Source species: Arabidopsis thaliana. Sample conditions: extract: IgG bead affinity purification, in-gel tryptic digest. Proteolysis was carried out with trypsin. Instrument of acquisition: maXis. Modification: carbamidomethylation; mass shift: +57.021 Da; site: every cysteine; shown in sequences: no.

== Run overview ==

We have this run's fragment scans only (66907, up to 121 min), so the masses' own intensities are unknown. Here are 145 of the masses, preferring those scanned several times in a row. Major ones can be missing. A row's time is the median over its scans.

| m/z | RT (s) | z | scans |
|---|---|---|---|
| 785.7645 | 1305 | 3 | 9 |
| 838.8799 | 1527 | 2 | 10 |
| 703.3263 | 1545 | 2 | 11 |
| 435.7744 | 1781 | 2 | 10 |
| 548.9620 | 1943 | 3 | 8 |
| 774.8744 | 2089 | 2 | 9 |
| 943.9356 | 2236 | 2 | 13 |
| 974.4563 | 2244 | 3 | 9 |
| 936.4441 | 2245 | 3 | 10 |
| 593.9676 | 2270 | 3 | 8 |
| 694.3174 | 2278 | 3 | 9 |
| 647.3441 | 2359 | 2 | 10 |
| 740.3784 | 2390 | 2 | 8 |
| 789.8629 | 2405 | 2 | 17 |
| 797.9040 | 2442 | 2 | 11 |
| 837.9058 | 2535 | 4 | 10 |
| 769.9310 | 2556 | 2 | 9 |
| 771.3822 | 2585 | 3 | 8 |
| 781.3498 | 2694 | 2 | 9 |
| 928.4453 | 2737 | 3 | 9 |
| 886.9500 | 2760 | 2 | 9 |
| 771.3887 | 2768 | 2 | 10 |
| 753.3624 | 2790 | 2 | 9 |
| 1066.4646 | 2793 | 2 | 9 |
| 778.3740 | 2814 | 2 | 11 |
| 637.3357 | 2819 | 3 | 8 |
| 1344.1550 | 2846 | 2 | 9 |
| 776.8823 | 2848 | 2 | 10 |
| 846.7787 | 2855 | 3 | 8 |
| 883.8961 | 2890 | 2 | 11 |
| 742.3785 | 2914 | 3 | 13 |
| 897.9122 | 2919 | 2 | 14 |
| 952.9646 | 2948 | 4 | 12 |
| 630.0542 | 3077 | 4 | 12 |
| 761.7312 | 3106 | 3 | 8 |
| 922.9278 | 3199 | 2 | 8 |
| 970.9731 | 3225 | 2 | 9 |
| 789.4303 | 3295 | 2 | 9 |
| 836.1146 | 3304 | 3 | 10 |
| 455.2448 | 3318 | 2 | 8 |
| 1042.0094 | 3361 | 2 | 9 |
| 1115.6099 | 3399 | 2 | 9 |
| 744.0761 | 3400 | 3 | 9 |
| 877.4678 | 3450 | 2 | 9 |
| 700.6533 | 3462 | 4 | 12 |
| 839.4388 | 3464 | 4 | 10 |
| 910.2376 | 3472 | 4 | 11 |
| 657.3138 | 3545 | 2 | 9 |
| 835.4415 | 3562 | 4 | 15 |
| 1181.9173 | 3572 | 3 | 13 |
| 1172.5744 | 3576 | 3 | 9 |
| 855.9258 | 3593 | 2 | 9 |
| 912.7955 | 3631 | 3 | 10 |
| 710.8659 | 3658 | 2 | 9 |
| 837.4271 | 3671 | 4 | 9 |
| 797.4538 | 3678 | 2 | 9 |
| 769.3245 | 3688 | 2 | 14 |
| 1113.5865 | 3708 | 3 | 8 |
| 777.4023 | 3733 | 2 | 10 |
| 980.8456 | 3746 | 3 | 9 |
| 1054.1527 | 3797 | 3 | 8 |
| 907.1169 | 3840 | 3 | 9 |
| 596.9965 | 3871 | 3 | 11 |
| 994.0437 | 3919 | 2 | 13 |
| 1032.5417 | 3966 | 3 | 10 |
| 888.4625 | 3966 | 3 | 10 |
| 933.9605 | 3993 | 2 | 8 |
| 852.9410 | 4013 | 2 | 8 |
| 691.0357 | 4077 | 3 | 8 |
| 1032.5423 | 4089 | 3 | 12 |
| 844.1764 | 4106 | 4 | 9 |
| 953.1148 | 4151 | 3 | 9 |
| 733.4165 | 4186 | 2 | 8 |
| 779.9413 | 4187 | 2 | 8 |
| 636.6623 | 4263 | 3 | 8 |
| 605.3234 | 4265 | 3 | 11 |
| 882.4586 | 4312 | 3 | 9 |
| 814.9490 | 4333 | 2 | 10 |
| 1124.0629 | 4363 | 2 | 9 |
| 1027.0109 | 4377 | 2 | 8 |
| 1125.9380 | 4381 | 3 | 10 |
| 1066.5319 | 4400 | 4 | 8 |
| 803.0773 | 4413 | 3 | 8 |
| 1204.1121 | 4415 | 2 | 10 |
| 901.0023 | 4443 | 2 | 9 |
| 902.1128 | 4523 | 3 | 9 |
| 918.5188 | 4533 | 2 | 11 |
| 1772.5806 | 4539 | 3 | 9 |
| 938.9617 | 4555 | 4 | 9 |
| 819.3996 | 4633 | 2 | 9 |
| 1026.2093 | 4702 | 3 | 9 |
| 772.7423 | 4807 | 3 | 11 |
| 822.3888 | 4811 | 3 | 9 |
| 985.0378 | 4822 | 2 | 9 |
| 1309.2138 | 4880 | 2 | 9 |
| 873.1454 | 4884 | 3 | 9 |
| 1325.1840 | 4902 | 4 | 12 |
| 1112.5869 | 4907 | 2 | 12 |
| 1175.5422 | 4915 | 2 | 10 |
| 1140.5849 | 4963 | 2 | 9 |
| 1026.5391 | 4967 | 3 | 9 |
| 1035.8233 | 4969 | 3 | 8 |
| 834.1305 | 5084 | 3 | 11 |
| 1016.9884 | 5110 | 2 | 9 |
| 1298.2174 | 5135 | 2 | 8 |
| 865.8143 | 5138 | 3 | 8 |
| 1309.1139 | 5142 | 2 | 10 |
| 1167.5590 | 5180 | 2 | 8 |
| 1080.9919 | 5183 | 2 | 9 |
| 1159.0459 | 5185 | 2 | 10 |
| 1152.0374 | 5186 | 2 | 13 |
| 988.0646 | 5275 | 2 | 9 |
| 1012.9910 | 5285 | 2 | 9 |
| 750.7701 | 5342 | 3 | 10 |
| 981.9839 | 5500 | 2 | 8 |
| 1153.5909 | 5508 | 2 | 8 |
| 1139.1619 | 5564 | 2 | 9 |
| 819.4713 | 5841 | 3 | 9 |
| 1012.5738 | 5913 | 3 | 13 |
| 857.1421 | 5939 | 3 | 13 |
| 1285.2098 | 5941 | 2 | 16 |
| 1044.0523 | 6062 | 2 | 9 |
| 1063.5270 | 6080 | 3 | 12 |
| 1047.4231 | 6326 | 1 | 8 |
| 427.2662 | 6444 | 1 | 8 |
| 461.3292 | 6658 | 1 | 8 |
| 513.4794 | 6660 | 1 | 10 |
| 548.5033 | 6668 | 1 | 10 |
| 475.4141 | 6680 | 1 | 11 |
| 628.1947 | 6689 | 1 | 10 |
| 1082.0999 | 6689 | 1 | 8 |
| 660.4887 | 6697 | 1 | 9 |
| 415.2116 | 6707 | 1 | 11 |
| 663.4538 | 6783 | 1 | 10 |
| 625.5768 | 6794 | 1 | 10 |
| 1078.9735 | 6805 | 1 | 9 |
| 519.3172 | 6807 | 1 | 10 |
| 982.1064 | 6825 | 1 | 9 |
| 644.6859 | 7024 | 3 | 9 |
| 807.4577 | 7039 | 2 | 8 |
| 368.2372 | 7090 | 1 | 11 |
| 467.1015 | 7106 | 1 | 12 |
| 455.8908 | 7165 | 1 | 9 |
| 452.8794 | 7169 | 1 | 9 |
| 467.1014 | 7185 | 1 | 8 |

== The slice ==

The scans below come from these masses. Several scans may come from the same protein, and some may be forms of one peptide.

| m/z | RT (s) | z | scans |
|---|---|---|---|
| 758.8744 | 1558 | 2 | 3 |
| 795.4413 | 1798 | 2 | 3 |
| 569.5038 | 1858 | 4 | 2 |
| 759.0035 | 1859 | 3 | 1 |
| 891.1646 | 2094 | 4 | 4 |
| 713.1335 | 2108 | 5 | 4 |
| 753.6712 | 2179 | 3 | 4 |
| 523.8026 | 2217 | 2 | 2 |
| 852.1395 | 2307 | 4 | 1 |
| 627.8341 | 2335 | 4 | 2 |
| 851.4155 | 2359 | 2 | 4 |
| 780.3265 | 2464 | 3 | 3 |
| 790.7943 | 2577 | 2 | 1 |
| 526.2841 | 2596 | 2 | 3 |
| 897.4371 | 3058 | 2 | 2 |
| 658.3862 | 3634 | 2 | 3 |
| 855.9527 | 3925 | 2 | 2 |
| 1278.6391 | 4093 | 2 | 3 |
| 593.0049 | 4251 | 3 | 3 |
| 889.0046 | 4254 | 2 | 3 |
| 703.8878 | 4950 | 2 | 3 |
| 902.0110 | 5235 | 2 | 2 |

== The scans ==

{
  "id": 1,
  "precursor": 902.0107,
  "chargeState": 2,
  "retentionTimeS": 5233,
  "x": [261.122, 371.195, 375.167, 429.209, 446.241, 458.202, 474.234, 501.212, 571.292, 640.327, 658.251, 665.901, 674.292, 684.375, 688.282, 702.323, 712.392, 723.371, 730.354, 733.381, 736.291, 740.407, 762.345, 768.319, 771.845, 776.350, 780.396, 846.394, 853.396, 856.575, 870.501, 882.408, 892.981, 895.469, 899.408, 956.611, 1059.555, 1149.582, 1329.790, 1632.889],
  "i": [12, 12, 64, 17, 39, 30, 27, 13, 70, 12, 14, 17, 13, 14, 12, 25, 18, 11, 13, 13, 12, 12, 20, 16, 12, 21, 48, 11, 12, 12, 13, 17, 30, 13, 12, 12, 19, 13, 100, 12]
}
Putative IDs:
#1 [+26.0157]-SFNVPLLLLGGGGYTIR, probability 0.40
#2 none of these, probability 0.60
From: Histone deacetylase 19 (HDA19, O22446), if the peptide is right
Marked peaks: b2 = 261.12; b3 = 375.17; a4 = 446.24; b4 = 474.23; b5 = 571.29; b6 = 684.38; y7 = 723.37; y8 = 780.40; y13 = 1329.79

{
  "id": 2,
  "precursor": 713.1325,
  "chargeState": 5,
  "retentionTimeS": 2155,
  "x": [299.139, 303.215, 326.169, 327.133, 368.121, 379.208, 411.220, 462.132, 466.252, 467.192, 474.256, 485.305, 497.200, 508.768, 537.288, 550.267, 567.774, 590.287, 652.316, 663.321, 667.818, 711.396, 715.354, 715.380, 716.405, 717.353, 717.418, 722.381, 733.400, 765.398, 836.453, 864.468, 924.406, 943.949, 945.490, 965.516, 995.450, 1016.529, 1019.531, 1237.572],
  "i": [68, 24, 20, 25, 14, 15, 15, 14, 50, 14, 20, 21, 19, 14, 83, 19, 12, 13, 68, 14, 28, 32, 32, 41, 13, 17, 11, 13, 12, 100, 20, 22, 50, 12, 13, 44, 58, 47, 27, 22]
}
Putative IDs:
#1 LQHAPSVPFQERPPDTETPEVDEDQEDGDKR, probability 0.60
#2 none of these, probability 0.40
From: Histone deacetylase 19 (HDA19, O22446), if the peptide is right
Marked peaks: y2 = 303.22; b3 = 379.21; y5 = 590.29; b7-H2O = 715.38; b7 = 733.40

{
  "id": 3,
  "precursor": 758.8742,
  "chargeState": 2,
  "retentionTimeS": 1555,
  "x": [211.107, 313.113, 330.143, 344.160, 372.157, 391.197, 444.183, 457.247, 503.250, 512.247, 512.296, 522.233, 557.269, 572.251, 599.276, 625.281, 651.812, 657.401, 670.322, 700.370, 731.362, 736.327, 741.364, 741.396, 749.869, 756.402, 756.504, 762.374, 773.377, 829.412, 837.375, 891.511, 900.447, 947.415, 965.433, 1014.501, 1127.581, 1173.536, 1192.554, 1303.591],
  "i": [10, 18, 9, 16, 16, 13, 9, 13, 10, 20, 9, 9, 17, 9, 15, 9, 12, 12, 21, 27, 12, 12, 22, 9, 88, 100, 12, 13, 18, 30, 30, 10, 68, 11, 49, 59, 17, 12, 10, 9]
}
Putative IDs:
#1 EPYLNAESTHVTR, probability 0.99
From: Zinc finger CCCH domain-containing protein 64 (At5g56900, Q84WU9)
Marked peaks: b3-H2O = 372.16; int(YLN) = 391.20; b4 = 503.25; y4 = 512.30; b5-H2O = 599.28; b6-H2O = 670.32; y6 = 700.37; precursor-H2O^2 = 749.87; y7 = 829.41; y8 = 900.45; y9 = 1014.50; y10 = 1127.58

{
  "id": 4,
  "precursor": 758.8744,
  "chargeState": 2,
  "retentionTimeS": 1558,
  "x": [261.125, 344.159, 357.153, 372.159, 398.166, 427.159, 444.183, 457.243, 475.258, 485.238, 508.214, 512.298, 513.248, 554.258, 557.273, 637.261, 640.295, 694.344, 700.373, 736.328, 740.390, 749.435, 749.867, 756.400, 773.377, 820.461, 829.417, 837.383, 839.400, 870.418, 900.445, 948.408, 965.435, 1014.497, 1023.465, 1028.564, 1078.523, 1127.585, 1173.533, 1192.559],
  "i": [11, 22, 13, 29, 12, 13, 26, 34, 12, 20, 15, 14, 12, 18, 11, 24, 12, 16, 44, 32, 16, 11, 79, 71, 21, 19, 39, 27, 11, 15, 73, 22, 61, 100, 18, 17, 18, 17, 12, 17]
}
The same precursor as scan 3 and at about the same time. Recurring here: that scan's y4, y6, y7, y8, y9 and y10.
Putative IDs:
#1 EPYLNAESTHVTR, probability 0.99
From: Zinc finger CCCH domain-containing protein 64 (At5g56900, Q84WU9)
Marked peaks: int(PY) = 261.13; b3-H2O = 372.16; b4-H2O = 485.24; y4 = 512.30; y12^2 = 694.34; y6 = 700.37; precursor-H2O^2 = 749.87; y7 = 829.42; y8 = 900.45; y9 = 1014.50; y10 = 1127.59

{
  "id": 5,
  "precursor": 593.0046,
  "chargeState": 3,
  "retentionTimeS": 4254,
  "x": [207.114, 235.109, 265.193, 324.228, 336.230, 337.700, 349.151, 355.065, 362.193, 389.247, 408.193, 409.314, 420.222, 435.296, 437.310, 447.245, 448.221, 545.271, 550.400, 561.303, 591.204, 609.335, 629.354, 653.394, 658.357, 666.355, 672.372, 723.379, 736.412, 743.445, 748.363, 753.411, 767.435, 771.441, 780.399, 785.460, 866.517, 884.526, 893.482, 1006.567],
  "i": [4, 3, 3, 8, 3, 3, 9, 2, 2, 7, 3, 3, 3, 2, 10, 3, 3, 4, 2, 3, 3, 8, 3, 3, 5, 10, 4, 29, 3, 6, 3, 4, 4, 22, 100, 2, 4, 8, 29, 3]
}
Putative IDs:
#1 SFNVPLLLLGGGGYTIR, probability 0.99
From: Histone deacetylase 19 (HDA19, O22446)
Marked peaks: a2 = 207.11; b2 = 235.11; int(PLL) = 324.23; b3 = 349.15; y7^2 = 362.19; y3 = 389.25; a4 = 420.22; int(PLLL) = 437.31; y9^2 = 447.25; b4 = 448.22; b5 = 545.27; int(PLLLL) = 550.40; y5 = 609.34; b6 = 658.36; y6 = 666.36; y7 = 723.38; a7 = 743.45; b7 = 771.44; y8 = 780.40; b8-H2O = 866.52; b8 = 884.53; y9 = 893.48; y10 = 1006.57

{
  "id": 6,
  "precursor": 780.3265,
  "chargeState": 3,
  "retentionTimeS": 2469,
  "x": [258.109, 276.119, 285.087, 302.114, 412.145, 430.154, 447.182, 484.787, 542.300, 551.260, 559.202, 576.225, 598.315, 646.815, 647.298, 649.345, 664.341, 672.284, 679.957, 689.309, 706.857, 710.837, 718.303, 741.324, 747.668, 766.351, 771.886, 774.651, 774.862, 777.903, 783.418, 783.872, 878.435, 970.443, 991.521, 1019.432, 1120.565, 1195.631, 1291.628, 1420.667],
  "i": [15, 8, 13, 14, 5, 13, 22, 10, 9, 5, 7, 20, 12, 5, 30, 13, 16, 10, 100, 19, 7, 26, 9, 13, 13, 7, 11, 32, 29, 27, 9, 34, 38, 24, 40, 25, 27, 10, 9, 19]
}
Putative IDs:
#1 WDPDS[+79.9663]DMDVDDDRKPIPSR, probability 0.80
#2 none of these, probability 0.20
From: Histone deacetylase 19 (HDA19, O22446), if the peptide is right
Marked peaks: b2 = 302.11; y8^2 = 484.79; y9^2 = 542.30; y11^2 = 649.35; y17^3 = 679.96; y12^2 = 706.86; y18^3 = 718.30; precursor-H3PO4^3 = 747.67; precursor-NH3^3 = 774.65; y17-H3PO4^2 = 970.44; y17^2 = 1019.43

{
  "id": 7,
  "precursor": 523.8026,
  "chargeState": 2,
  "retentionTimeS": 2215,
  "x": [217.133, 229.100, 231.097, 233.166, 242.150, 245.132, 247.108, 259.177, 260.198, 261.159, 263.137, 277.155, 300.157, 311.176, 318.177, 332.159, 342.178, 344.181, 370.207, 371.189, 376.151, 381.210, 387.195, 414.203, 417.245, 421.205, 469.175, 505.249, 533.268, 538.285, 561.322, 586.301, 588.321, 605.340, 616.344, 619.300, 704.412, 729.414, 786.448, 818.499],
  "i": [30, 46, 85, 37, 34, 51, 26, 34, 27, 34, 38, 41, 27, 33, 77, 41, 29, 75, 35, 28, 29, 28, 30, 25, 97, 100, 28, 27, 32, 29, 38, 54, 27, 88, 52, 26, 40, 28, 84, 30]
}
Putative IDs:
#1 FIGLAQVGNK, probability 0.99
From: Zinc finger CCCH domain-containing protein 64 (At5g56900, Q84WU9)
Marked peaks: a2 = 233.17; int(GLA) = 242.15; b2 = 261.16; y6-NH3^2 = 300.16; b3 = 318.18; int(GLAQ) = 370.21; y4 = 417.25; y6 = 616.34; y7 = 729.41; b8 = 786.45

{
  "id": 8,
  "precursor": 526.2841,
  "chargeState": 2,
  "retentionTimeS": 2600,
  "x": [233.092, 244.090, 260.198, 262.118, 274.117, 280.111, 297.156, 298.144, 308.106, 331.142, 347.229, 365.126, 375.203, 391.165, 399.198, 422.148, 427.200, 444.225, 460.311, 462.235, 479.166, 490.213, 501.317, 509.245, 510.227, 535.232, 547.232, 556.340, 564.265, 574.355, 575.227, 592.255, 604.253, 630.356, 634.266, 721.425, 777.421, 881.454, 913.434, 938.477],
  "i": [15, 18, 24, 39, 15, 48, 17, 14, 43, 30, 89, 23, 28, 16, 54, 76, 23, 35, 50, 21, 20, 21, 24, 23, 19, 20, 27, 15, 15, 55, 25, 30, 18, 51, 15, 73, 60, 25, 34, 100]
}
Putative IDs:
#1 LGCFNLSIK, probability 0.99
From: Histone deacetylase 19 (HDA19, O22446)
Marked peaks: y2 = 260.20; b3 = 331.14; y3 = 347.23; int(GCF) = 365.13; int(FNL) = 375.20; int(CFN) = 422.15; y4 = 460.31; int(FNLS) = 462.24; int(CFNL) = 535.23; y5-H2O = 556.34; y5 = 574.36; b5-NH3 = 575.23; b5 = 592.26; y6 = 721.43; y7 = 881.45; y8 = 938.48

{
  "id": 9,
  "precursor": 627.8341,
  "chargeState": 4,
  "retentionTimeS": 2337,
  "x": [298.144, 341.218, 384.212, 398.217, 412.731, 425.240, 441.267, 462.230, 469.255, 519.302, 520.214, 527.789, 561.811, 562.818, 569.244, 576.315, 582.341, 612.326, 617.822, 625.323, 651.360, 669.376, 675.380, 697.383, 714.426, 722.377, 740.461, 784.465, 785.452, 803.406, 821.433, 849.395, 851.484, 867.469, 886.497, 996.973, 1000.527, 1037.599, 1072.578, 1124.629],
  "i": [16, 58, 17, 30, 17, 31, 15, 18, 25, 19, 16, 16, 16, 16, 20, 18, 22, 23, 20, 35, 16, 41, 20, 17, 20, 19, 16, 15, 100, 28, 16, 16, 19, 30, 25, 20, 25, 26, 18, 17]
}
Putative IDs:
#1 FLHALSPTPTSTMSPAELSAKPPK, probability 0.90
From: Zinc finger CCCH domain-containing protein 64 (At5g56900, Q84WU9)
Marked peaks: y3 = 341.22; b3 = 398.22; b8-H2O^2 = 425.24; b4 = 469.26; y10^2 = 519.30; y11^2 = 562.82; b5 = 582.34; b6-H2O = 651.36; b6 = 669.38; y14^2 = 722.38; y7 = 740.46; y16^2 = 821.43; b8 = 867.47; y10 = 1037.60; y11 = 1124.63

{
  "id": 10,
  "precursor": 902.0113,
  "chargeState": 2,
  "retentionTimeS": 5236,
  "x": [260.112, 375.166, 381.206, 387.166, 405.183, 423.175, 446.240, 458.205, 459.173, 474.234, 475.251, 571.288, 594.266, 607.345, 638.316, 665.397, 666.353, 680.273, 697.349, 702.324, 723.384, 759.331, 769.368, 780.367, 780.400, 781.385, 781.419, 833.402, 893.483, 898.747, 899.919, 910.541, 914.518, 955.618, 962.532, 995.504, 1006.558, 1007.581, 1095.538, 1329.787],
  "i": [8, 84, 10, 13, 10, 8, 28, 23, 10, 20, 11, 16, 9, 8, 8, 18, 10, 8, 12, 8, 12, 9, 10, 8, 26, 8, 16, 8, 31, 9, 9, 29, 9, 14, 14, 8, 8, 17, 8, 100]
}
Against scan 5, this peptide measures about 26.02 Da heavier. Recurring here: that scan's y6, y7, y8, y9 and y10. Moved by the same mass: scan 5's b3 to 375.17, b4 to 474.23, b5 to 571.29, b8 to 910.54.
Putative IDs:
#1 [+26.0157]-SFNVPLLLLGGGGYTIR, probability 0.90
From: Histone deacetylase 19 (HDA19, O22446)
Marked peaks: b3 = 375.17; a4 = 446.24; b4 = 474.23; b5 = 571.29; y13^2 = 665.40; y6 = 666.35; y7 = 723.38; y8 = 780.40; y9 = 893.48; b8 = 910.54; y10 = 1006.56; y13 = 1329.79

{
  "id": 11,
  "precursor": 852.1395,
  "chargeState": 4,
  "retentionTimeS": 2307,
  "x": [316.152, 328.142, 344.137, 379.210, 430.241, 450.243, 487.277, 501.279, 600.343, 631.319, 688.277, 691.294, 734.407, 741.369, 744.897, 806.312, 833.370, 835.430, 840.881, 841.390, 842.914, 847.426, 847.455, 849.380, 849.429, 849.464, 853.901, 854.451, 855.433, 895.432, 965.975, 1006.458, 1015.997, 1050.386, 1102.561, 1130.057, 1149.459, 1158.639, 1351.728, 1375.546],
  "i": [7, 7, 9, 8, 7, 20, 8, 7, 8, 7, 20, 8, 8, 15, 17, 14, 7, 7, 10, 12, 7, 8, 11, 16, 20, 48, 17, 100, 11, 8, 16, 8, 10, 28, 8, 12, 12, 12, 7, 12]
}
Putative IDs:
#1 LQHAPSVPFQERPPDTETPEVDEDQEDGDK, probability 0.60
#2 none of these, probability 0.40
From: Histone deacetylase 19 (HDA19, O22446), if the peptide is right
Marked peaks: b3 = 379.21; b4 = 450.24; y12^2 = 688.28; y6 = 691.29; y7 = 806.31; b18^2 = 1016.00; y9 = 1050.39; y10 = 1149.46; y12 = 1375.55

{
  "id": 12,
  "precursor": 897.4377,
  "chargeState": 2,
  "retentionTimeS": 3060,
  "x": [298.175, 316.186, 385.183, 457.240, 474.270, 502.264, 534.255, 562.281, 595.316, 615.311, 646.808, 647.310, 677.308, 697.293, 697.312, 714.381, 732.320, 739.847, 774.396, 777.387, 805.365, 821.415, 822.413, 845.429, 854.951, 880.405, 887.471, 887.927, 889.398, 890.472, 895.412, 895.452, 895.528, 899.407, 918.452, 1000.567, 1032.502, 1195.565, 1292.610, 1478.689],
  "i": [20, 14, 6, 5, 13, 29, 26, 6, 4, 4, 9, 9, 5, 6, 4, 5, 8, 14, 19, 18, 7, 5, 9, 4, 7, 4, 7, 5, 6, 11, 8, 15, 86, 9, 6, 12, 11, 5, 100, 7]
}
Putative IDs:
#1 TTLWPYNLQDGAAESK, probability 0.99
From: Zinc finger CCCH domain-containing protein 64 (At5g56900, Q84WU9)
Marked peaks: b3-H2O = 298.18; b3 = 316.19; a4 = 474.27; b4 = 502.26; y6 = 562.28; y12^2 = 646.81; y12^2 isotope = 647.31; y7 = 677.31; y13^2 = 739.85; y8 = 805.37; y9 = 918.45; y10 = 1032.50; y11 = 1195.57; y12 = 1292.61; y13 = 1478.69

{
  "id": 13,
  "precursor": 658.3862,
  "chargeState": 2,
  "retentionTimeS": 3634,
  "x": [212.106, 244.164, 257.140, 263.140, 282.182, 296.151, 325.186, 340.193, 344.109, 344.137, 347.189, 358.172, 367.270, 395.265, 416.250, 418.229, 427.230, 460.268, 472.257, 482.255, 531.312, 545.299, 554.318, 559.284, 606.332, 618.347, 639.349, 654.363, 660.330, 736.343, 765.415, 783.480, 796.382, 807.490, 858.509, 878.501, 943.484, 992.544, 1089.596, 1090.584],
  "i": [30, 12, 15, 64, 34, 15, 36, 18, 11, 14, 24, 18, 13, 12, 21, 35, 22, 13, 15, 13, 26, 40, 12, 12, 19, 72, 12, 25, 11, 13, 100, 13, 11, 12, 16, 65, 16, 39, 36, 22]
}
Putative IDs:
#1 LLPNIFSLAAEK, probability 0.99
From: Zinc finger CCCH domain-containing protein 64 (At5g56900, Q84WU9)
Marked peaks: int(LPN) = 325.19; y3 = 347.19; y4 = 418.23; int(PNIF) = 472.26; y5 = 531.31; y10^2 = 545.30; y6 = 618.35; y7 = 765.42; y8 = 878.50; y9 = 992.54; y10 = 1089.60

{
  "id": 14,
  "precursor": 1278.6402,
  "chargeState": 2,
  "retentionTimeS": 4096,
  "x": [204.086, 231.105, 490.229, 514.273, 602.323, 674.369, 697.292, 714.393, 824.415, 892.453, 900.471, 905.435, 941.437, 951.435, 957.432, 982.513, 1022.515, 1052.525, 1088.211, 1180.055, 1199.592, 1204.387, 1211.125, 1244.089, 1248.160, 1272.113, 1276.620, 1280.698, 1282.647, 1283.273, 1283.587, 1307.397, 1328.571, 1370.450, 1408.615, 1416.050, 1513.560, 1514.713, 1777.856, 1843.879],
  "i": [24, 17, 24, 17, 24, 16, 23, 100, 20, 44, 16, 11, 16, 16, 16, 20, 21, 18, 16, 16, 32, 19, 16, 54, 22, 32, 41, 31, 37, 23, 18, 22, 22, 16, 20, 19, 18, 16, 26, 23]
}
Putative IDs:
#1 ALAEEPGGVDLFLTNEWPAGVTNR, probability 0.60
#2 none of these, probability 0.40
From: Zinc finger CCCH domain-containing protein 64 (At5g56900, Q84WU9), if the peptide is right
Marked peaks: y7 = 714.39; b9 = 824.42; y8 = 900.47; b11 = 1052.53; b12 = 1199.59

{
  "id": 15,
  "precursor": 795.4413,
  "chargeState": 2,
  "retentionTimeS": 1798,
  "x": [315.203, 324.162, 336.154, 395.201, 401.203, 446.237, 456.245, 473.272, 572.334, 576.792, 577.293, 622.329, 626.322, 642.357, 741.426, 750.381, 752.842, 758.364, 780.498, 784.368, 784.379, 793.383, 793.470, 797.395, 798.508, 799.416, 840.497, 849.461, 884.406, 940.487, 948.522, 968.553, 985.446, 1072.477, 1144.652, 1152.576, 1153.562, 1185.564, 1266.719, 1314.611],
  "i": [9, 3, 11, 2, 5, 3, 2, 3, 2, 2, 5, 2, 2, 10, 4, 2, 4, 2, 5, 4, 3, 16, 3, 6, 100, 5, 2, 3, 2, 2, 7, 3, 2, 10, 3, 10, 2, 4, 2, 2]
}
Putative IDs:
#1 VSHANLQVVPVPSSR, probability 0.99
From: Zinc finger CCCH domain-containing protein 64 (At5g56900, Q84WU9)
Marked peaks: b3 = 324.16; b4 = 395.20; y4 = 446.24; b6 = 622.33; y6 = 642.36; y7 = 741.43; b7 = 750.38; y8 = 840.50; b8 = 849.46; b9 = 948.52; y9 = 968.55; b11 = 1144.65; y12 = 1266.72

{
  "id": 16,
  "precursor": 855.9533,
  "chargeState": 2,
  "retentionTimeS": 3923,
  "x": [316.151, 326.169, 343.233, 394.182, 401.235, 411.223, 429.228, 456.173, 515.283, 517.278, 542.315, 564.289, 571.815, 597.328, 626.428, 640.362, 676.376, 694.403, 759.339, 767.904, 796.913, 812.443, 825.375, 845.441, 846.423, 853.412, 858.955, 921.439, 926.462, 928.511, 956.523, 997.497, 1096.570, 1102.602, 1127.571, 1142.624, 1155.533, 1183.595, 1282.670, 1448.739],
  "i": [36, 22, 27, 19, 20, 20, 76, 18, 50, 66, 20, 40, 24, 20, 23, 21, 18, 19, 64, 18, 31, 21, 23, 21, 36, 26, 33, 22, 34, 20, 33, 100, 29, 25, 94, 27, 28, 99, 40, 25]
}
Putative IDs:
#1 VDTLVSVAESFGYPVK, probability 0.90
From: Receptor-like kinase TMK3 (TMK3, Q9SIT1)
Marked peaks: b3 = 316.15; y3 = 343.23; b4-H2O = 411.22; b4 = 429.23; b6-H2O = 597.33; y8 = 926.46; y9 = 997.50; y10 = 1096.57; y11 = 1183.60; y12 = 1282.67

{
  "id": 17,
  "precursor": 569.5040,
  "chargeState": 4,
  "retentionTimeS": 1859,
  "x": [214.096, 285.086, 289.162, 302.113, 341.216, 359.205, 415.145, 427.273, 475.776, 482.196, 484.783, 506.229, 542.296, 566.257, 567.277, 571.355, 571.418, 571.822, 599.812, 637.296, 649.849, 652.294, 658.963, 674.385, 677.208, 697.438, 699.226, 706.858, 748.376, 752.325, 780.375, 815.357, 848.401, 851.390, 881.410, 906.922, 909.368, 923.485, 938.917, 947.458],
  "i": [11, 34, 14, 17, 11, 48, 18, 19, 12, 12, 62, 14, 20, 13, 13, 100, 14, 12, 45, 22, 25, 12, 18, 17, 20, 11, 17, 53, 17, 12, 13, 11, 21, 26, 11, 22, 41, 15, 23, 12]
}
Putative IDs:
#1 WDPDSDM[+15.9949]DVDDDRKPIPSR, probability 0.99
From: Histone deacetylase 19 (HDA19, O22446)
Marked peaks: b2 = 302.11; y3 = 359.21; int(DPDS) = 415.15; y7^2 = 427.27; y8-H2O^2 = 475.78; y8^2 = 484.78; y9^2 = 542.30; y10^2 = 599.81; int(PDSDM[+15.9949]D) = 677.21; y6 = 697.44; y12^2 = 706.86; y13-CH4SO^2 = 748.38; y13^2 = 780.38; y15^2 = 881.41; y16-CH4SO^2 = 906.92; y16^2 = 938.92

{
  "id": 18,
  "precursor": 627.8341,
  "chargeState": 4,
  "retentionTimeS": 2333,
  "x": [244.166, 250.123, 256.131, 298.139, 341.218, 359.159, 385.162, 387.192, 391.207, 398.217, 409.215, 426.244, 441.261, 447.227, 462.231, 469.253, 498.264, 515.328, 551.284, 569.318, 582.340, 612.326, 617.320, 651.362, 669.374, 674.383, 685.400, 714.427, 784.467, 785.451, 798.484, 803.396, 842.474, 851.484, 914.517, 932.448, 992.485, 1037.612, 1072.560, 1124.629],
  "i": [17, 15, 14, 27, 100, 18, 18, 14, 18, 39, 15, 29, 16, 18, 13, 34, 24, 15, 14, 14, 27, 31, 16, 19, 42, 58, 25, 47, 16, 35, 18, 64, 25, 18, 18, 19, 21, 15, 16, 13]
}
Same precursor as scan 9 and at about the same time. Shared peaks include scan 9's b3, b4, b5, b6, y3, y10 and y11.
Putative IDs:
#1 FLHALSPTPTSTMSPAELSAKPPK, probability 0.90
From: Zinc finger CCCH domain-containing protein 64 (At5g56900, Q84WU9)
Marked peaks: y2 = 244.17; int(SPA) = 256.13; int(PAE) = 298.14; y3 = 341.22; b3 = 398.22; a4 = 441.26; b4 = 469.25; b5 = 582.34; b6-H2O = 651.36; b6 = 669.37; y8-H2O = 851.48; y10 = 1037.61; y11 = 1124.63

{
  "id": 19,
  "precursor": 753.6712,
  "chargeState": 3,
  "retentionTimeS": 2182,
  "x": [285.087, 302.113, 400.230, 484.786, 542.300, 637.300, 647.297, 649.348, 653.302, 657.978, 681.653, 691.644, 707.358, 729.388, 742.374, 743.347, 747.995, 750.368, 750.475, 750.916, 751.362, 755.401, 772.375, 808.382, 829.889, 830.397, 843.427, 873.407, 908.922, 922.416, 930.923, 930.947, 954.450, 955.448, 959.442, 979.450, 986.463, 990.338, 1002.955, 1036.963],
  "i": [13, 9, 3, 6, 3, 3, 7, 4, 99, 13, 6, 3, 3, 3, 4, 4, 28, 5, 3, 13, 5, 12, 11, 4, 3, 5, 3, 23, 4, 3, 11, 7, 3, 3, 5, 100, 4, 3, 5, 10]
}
Against scan 17, this peptide measures about 16.00 Da lighter. Shared peaks include that scan's b2, y8^2 and y9^2. Moved by the same mass, divided by the ion's charge: scan 17's y13^2 to 772.38, y15^2 to 873.41, y16^2 to 930.92.
Putative IDs:
#1 WDPDSDMDVDDDRKPIPSR, probability 0.99
From: Histone deacetylase 19 (HDA19, O22446)
Marked peaks: b2 = 302.11; int(DRK) = 400.23; y8^2 = 484.79; y9^2 = 542.30; y11^2 = 649.35; y17^3 = 653.30; y18^3 = 691.64; precursor-NH3^3 = 748.00; y13^2 = 772.38; y14^2 = 829.89; y14^2 isotope = 830.40; y15^2 = 873.41; y16-NH3^2 = 922.42; y16^2 = 930.92; y17^2 = 979.45; y18^2 = 1036.96

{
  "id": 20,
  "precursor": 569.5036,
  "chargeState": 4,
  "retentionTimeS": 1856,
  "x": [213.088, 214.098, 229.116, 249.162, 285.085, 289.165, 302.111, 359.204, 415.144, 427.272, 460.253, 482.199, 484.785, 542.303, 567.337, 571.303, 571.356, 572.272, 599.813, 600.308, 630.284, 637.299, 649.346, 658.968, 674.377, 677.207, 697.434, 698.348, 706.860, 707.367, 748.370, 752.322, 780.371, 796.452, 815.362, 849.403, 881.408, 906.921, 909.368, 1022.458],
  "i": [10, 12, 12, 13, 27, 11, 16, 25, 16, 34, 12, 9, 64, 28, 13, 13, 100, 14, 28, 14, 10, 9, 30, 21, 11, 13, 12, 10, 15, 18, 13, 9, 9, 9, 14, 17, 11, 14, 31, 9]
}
The same precursor as scan 17 and at about the same time. Shared peaks include scan 17's y6, y7^2, y8^2, y9^2, y10^2, y12^2, y13^2 and y15^2.
Putative IDs:
#1 WDPDSDM[+15.9949]DVDDDRKPIPSR, probability 0.99
From: Histone deacetylase 19 (HDA19, O22446)
Marked peaks: b2 = 302.11; y3 = 359.20; int(DPDS) = 415.14; y7^2 = 427.27; y8^2 = 484.79; y9^2 = 542.30; y10^2 = 599.81; y11^2 = 649.35; int(PDSDM[+15.9949]D) = 677.21; y6 = 697.43; y12-NH3^2 = 698.35; y12^2 = 706.86; y12^2 isotope = 707.37; y13^2 = 780.37; y15-CH4SO^2 = 849.40; y15^2 = 881.41

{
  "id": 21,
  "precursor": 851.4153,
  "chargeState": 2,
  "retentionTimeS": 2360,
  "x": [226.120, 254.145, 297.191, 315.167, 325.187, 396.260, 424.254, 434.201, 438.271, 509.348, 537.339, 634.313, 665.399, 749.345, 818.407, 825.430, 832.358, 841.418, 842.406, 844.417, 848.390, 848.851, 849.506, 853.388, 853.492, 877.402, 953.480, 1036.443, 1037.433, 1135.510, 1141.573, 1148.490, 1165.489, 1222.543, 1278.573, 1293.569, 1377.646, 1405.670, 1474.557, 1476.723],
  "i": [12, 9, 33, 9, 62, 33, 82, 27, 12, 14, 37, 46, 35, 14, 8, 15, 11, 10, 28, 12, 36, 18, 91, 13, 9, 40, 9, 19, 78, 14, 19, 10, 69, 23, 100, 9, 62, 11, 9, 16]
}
Putative IDs:
#1 PGAVVLQCGADSLSGDR, probability 0.99
From: Histone deacetylase 19 (HDA19, O22446)
Marked peaks: b3 = 226.12; a4 = 297.19; b4 = 325.19; a5 = 396.26; b5 = 424.25; y4 = 434.20; a6 = 509.35; b6 = 537.34; y6 = 634.31; b7 = 665.40; y7 = 749.35; b8 = 825.43; precursor-H2O^2 = 842.41; y9 = 877.40; b10 = 953.48; y10 = 1037.43; y11 = 1165.49; y12 = 1278.57; y13 = 1377.65; y14 = 1476.72

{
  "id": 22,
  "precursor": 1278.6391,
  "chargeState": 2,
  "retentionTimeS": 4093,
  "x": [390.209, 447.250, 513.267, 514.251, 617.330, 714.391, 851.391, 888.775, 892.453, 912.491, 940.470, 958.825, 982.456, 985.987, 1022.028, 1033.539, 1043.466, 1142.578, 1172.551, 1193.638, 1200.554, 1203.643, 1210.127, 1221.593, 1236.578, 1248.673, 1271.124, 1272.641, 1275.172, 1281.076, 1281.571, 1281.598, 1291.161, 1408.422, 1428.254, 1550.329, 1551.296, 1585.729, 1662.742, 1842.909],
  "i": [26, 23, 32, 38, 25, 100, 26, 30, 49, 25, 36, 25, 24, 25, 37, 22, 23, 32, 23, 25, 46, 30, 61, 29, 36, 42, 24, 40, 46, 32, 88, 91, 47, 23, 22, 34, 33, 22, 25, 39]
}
Putative IDs:
#1 ALAEEPGGVDLFLTNEWPAGVTNR, probability 0.60
#2 none of these, probability 0.40
From: Zinc finger CCCH domain-containing protein 64 (At5g56900, Q84WU9), if the peptide is right
Marked peaks: y3 = 390.21; b5 = 514.25; y6 = 617.33; y7 = 714.39; y19^2 = 1022.03; b17 = 1842.91

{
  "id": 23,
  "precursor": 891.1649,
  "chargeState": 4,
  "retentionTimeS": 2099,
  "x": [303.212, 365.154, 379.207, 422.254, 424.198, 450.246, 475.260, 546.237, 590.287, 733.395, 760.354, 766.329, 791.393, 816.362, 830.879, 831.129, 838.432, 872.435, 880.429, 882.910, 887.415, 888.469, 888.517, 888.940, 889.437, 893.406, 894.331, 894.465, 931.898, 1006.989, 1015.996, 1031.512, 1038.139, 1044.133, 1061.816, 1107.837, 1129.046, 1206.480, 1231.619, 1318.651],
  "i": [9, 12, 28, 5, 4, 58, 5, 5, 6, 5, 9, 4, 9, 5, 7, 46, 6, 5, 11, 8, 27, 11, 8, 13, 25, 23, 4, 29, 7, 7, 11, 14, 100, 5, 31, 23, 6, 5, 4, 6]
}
Putative IDs:
#1 LQHAPSVPFQERPPDTETPEVDEDQEDGDKR, probability 0.90
From: Histone deacetylase 19 (HDA19, O22446)
Marked peaks: y2 = 303.21; b3 = 379.21; a4 = 422.25; y7^2 = 424.20; b4 = 450.25; y4 = 475.26; y9^2 = 546.24; y5 = 590.29; b7 = 733.40; y13^2 = 766.33; y29^4 = 830.88; y16^2 = 931.90; b18-H2O^2 = 1006.99; b18^2 = 1016.00; y27^3 = 1038.14; y28^3 = 1061.82; b20^2 = 1129.05; y10 = 1206.48

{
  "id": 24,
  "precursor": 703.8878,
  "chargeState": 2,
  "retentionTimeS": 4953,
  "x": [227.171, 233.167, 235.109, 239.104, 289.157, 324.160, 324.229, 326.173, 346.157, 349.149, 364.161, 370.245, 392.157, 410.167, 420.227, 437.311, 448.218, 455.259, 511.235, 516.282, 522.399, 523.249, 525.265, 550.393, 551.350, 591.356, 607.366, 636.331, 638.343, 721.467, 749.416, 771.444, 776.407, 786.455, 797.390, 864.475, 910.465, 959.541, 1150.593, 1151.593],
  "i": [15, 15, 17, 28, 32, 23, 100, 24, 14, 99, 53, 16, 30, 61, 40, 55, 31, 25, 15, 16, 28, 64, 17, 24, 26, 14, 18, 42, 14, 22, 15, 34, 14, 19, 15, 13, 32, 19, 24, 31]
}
Compared with scan 5, the neutral mass is about 370.23 Da lighter. Shared peaks include scan 5's b2, b3, b4 and b7. Moved by the same mass: scan 5's y5 to 239.10 (y2 here), y8 to 410.17 (y5 here), y9 to 523.25 (y6 here), y10 to 636.33 (y7 here).
Putative IDs:
#1 SFNVPLLLLGGGGY, probability 0.99
From: Histone deacetylase 19 (HDA19, O22446)
Marked peaks: b2 = 235.11; y2 = 239.10; int(PLL) = 324.23; b3 = 349.15; y5 = 410.17; int(PLLL) = 437.31; b4 = 448.22; y6 = 523.25; int(PLLLL) = 550.39; y7 = 636.33; y8 = 749.42; b7 = 771.44; y10 = 959.54

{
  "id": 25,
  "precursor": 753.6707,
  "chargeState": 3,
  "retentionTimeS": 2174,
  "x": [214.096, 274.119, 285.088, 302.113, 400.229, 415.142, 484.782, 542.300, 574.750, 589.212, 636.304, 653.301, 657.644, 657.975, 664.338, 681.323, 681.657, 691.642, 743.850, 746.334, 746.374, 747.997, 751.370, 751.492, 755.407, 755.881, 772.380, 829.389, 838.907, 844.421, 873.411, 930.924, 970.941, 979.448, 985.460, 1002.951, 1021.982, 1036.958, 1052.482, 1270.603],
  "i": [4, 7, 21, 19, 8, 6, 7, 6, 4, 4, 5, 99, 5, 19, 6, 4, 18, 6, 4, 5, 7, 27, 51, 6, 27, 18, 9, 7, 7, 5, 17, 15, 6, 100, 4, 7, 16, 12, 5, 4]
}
Same precursor as scan 19 and at about the same time. Shared peaks include scan 19's y9^2, y13^2, y15^2, y16^2, y17^2, y17^3, y18^2 and y18^3.
Putative IDs:
#1 WDPDSDMDVDDDRKPIPSR, probability 0.90
From: Histone deacetylase 19 (HDA19, O22446)
Marked peaks: a2 = 274.12; b2 = 302.11; int(DRK) = 400.23; y8^2 = 484.78; y9^2 = 542.30; y17^3 = 653.30; y18^3 = 691.64; precursor-NH3^3 = 748.00; y13^2 = 772.38; y15^2 = 873.41; y16^2 = 930.92; y17-NH3^2 = 970.94; y17^2 = 979.45; y18^2 = 1036.96

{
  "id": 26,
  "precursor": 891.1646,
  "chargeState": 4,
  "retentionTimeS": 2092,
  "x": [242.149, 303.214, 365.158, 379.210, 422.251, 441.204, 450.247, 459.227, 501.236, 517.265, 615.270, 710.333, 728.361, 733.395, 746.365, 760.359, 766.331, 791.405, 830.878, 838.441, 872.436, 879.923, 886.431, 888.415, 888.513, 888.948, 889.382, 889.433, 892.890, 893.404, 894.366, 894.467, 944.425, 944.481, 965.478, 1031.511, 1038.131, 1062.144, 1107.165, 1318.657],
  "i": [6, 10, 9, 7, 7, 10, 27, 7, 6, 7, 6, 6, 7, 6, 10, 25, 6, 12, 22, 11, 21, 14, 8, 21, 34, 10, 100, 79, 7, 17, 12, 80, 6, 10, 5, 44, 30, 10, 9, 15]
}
The same precursor as scan 23 and at about the same time. Recurring here: scan 23's b3, b4, b7, y2, y13^2, y27^3 and y29^4.
Putative IDs:
#1 LQHAPSVPFQERPPDTETPEVDEDQEDGDKR, probability 0.60
#2 none of these, probability 0.40
From: Histone deacetylase 19 (HDA19, O22446), if the peptide is right
Marked peaks: b2 = 242.15; y2 = 303.21; b3 = 379.21; a4 = 422.25; b4 = 450.25; b7 = 733.40; y13^2 = 766.33; y29^4 = 830.88; b17^2 = 965.48; y27^3 = 1038.13

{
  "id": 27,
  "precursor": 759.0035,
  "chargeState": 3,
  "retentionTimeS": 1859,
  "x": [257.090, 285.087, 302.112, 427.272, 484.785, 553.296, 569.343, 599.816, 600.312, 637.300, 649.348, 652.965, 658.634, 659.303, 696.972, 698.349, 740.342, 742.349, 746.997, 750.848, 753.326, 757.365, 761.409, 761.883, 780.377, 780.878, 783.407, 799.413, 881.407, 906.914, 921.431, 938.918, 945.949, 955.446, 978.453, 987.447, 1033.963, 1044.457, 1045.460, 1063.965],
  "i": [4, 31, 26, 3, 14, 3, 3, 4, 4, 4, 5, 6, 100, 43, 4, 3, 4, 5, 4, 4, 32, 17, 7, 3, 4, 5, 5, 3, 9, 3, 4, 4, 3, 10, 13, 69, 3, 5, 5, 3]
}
The same neutral mass as scan 17, in a different charge state and at about the same time. Shared peaks include that scan's b2, y7^2, y8^2, y10^2, y13^2, y15^2 and y16^2.
Putative IDs:
#1 WDPDSDM[+15.9949]DVDDDRKPIPSR, probability 0.99
From: Histone deacetylase 19 (HDA19, O22446)
Marked peaks: b2 = 302.11; y7^2 = 427.27; y8^2 = 484.79; y5 = 569.34; y10^2 = 599.82; y10^2 isotope = 600.31; y11^2 = 649.35; y17^3 = 658.63; y18^3 = 696.97; y12-NH3^2 = 698.35; precursor-NH3^3 = 753.33; y13^2 = 780.38; y13^2 isotope = 780.88; y15^2 = 881.41; y16^2 = 938.92; y17-CH4SO^2 = 955.45; y17-H2O^2 = 978.45; y17^2 = 987.45

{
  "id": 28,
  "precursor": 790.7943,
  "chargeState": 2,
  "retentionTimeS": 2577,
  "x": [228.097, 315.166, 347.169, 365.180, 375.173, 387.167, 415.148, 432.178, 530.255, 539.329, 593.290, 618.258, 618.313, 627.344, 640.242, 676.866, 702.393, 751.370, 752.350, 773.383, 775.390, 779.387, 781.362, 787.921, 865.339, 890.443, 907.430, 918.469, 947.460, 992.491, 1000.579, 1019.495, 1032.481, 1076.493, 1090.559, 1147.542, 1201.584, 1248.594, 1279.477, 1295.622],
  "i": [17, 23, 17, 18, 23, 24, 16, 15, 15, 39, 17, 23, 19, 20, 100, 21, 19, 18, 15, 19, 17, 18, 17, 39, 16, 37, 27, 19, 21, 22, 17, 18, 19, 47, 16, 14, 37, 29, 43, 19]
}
Putative IDs:
#1 WDPDSDMDVDDDR, probability 0.60
#2 none of these, probability 0.40
From: Histone deacetylase 19 (HDA19, O22446), if the peptide is right
Marked peaks: y3-H2O = 387.17; y11^2 = 640.24; y7 = 865.34; y11 = 1279.48

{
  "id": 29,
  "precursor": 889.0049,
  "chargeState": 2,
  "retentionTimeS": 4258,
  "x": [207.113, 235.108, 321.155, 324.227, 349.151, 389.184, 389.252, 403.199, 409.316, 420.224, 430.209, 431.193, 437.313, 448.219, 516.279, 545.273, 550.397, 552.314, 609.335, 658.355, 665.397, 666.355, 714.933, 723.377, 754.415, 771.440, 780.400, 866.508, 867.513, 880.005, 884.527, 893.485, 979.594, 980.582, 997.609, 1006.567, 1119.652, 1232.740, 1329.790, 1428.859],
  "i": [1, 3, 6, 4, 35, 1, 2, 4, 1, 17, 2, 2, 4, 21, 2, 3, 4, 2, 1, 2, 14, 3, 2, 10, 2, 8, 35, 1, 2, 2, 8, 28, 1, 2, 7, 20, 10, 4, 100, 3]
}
The same neutral mass as scan 5, in a different charge state and at about the same time. Shared peaks include that scan's b8, y3, y5, y6, y7, y8, y9 and y10.
Putative IDs:
#1 SFNVPLLLLGGGGYTIR, probability 0.99
From: Histone deacetylase 19 (HDA19, O22446)
Marked peaks: a2 = 207.11; b2 = 235.11; a3 = 321.16; int(PLL) = 324.23; b3 = 349.15; y3 = 389.25; a4 = 420.22; b4-H2O = 430.21; b4-NH3 = 431.19; int(PLLL) = 437.31; b4 = 448.22; b5 = 545.27; int(PLLLL) = 550.40; y4 = 552.31; y5 = 609.34; b6 = 658.36; y13^2 = 665.40; y6 = 666.36; y14^2 = 714.93; y7 = 723.38; b7-NH3 = 754.42; b7 = 771.44; y8 = 780.40; b8-H2O = 866.51; precursor-H2O^2 = 880.01; b8 = 884.53; y9 = 893.49; b9-H2O = 979.59; b9-NH3 = 980.58; b9 = 997.61; y10 = 1006.57; y11 = 1119.65; y12 = 1232.74; y13 = 1329.79; y14 = 1428.86

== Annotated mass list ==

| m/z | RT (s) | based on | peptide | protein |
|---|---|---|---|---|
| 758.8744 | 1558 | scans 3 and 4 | EPYLNAESTHVTR | At5g56900 |
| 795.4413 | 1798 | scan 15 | VSHANLQVVPVPSSR | At5g56900 |
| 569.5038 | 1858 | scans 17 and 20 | WDPDSDM[+15.9949]DVDDDRKPIPSR | HDA19 |
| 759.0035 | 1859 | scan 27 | WDPDSDM[+15.9949]DVDDDRKPIPSR | HDA19 |
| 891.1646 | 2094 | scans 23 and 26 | LQHAPSVPFQERPPDTETPEVDEDQEDGDKR | HDA19 |
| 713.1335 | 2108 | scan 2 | LQHAPSVPFQERPPDTETPEVDEDQEDGDKR (uncertain) | HDA19, if the peptide is right |
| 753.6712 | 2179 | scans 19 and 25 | WDPDSDMDVDDDRKPIPSR | HDA19 |
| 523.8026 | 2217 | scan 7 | FIGLAQVGNK | At5g56900 |
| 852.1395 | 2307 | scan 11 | LQHAPSVPFQERPPDTETPEVDEDQEDGDK (uncertain) | HDA19, if the peptide is right |
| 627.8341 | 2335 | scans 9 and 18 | FLHALSPTPTSTMSPAELSAKPPK | At5g56900 |
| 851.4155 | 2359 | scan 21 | PGAVVLQCGADSLSGDR | HDA19 |
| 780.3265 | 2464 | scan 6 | WDPDS[+79.9663]DMDVDDDRKPIPSR (uncertain) | HDA19, if the peptide is right |
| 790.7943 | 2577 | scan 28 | WDPDSDMDVDDDR (uncertain) | HDA19, if the peptide is right |
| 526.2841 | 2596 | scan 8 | LGCFNLSIK | HDA19 |
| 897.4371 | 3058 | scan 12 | TTLWPYNLQDGAAESK | At5g56900 |
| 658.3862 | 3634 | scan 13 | LLPNIFSLAAEK | At5g56900 |
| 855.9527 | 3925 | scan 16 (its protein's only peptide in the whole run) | VDTLVSVAESFGYPVK | TMK3 (rests on one peptide) |
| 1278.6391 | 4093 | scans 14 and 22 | ALAEEPGGVDLFLTNEWPAGVTNR (uncertain) | At5g56900, if the peptide is right |
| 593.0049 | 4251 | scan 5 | SFNVPLLLLGGGGYTIR | HDA19 |
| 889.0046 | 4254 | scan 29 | SFNVPLLLLGGGGYTIR | HDA19 |
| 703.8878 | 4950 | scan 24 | SFNVPLLLLGGGGY | HDA19 |
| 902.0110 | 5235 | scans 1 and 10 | [+26.0157]-SFNVPLLLLGGGGYTIR | HDA19 |

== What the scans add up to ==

- Scans 3, 4, 7, 9, 12, 13, 15 and 18: 6 peptides of Zinc finger CCCH domain-containing protein 64 (At5g56900, Q84WU9). These scans cover residues 212-234, 239-278, 468-482 and 485-496 of its 596 residues. Scans 14 and 22 may belong here too.
- Scans 5, 8, 10, 17, 19, 20, 21, 23, 24, 25, 27 and 29: 6 peptides of Histone deacetylase 19 (HDA19, O22446). These scans cover residues 262-287, 298-314 and 381-430 of its 501 residues. Scans 1, 2, 6, 11, 26 and 28 may belong here too.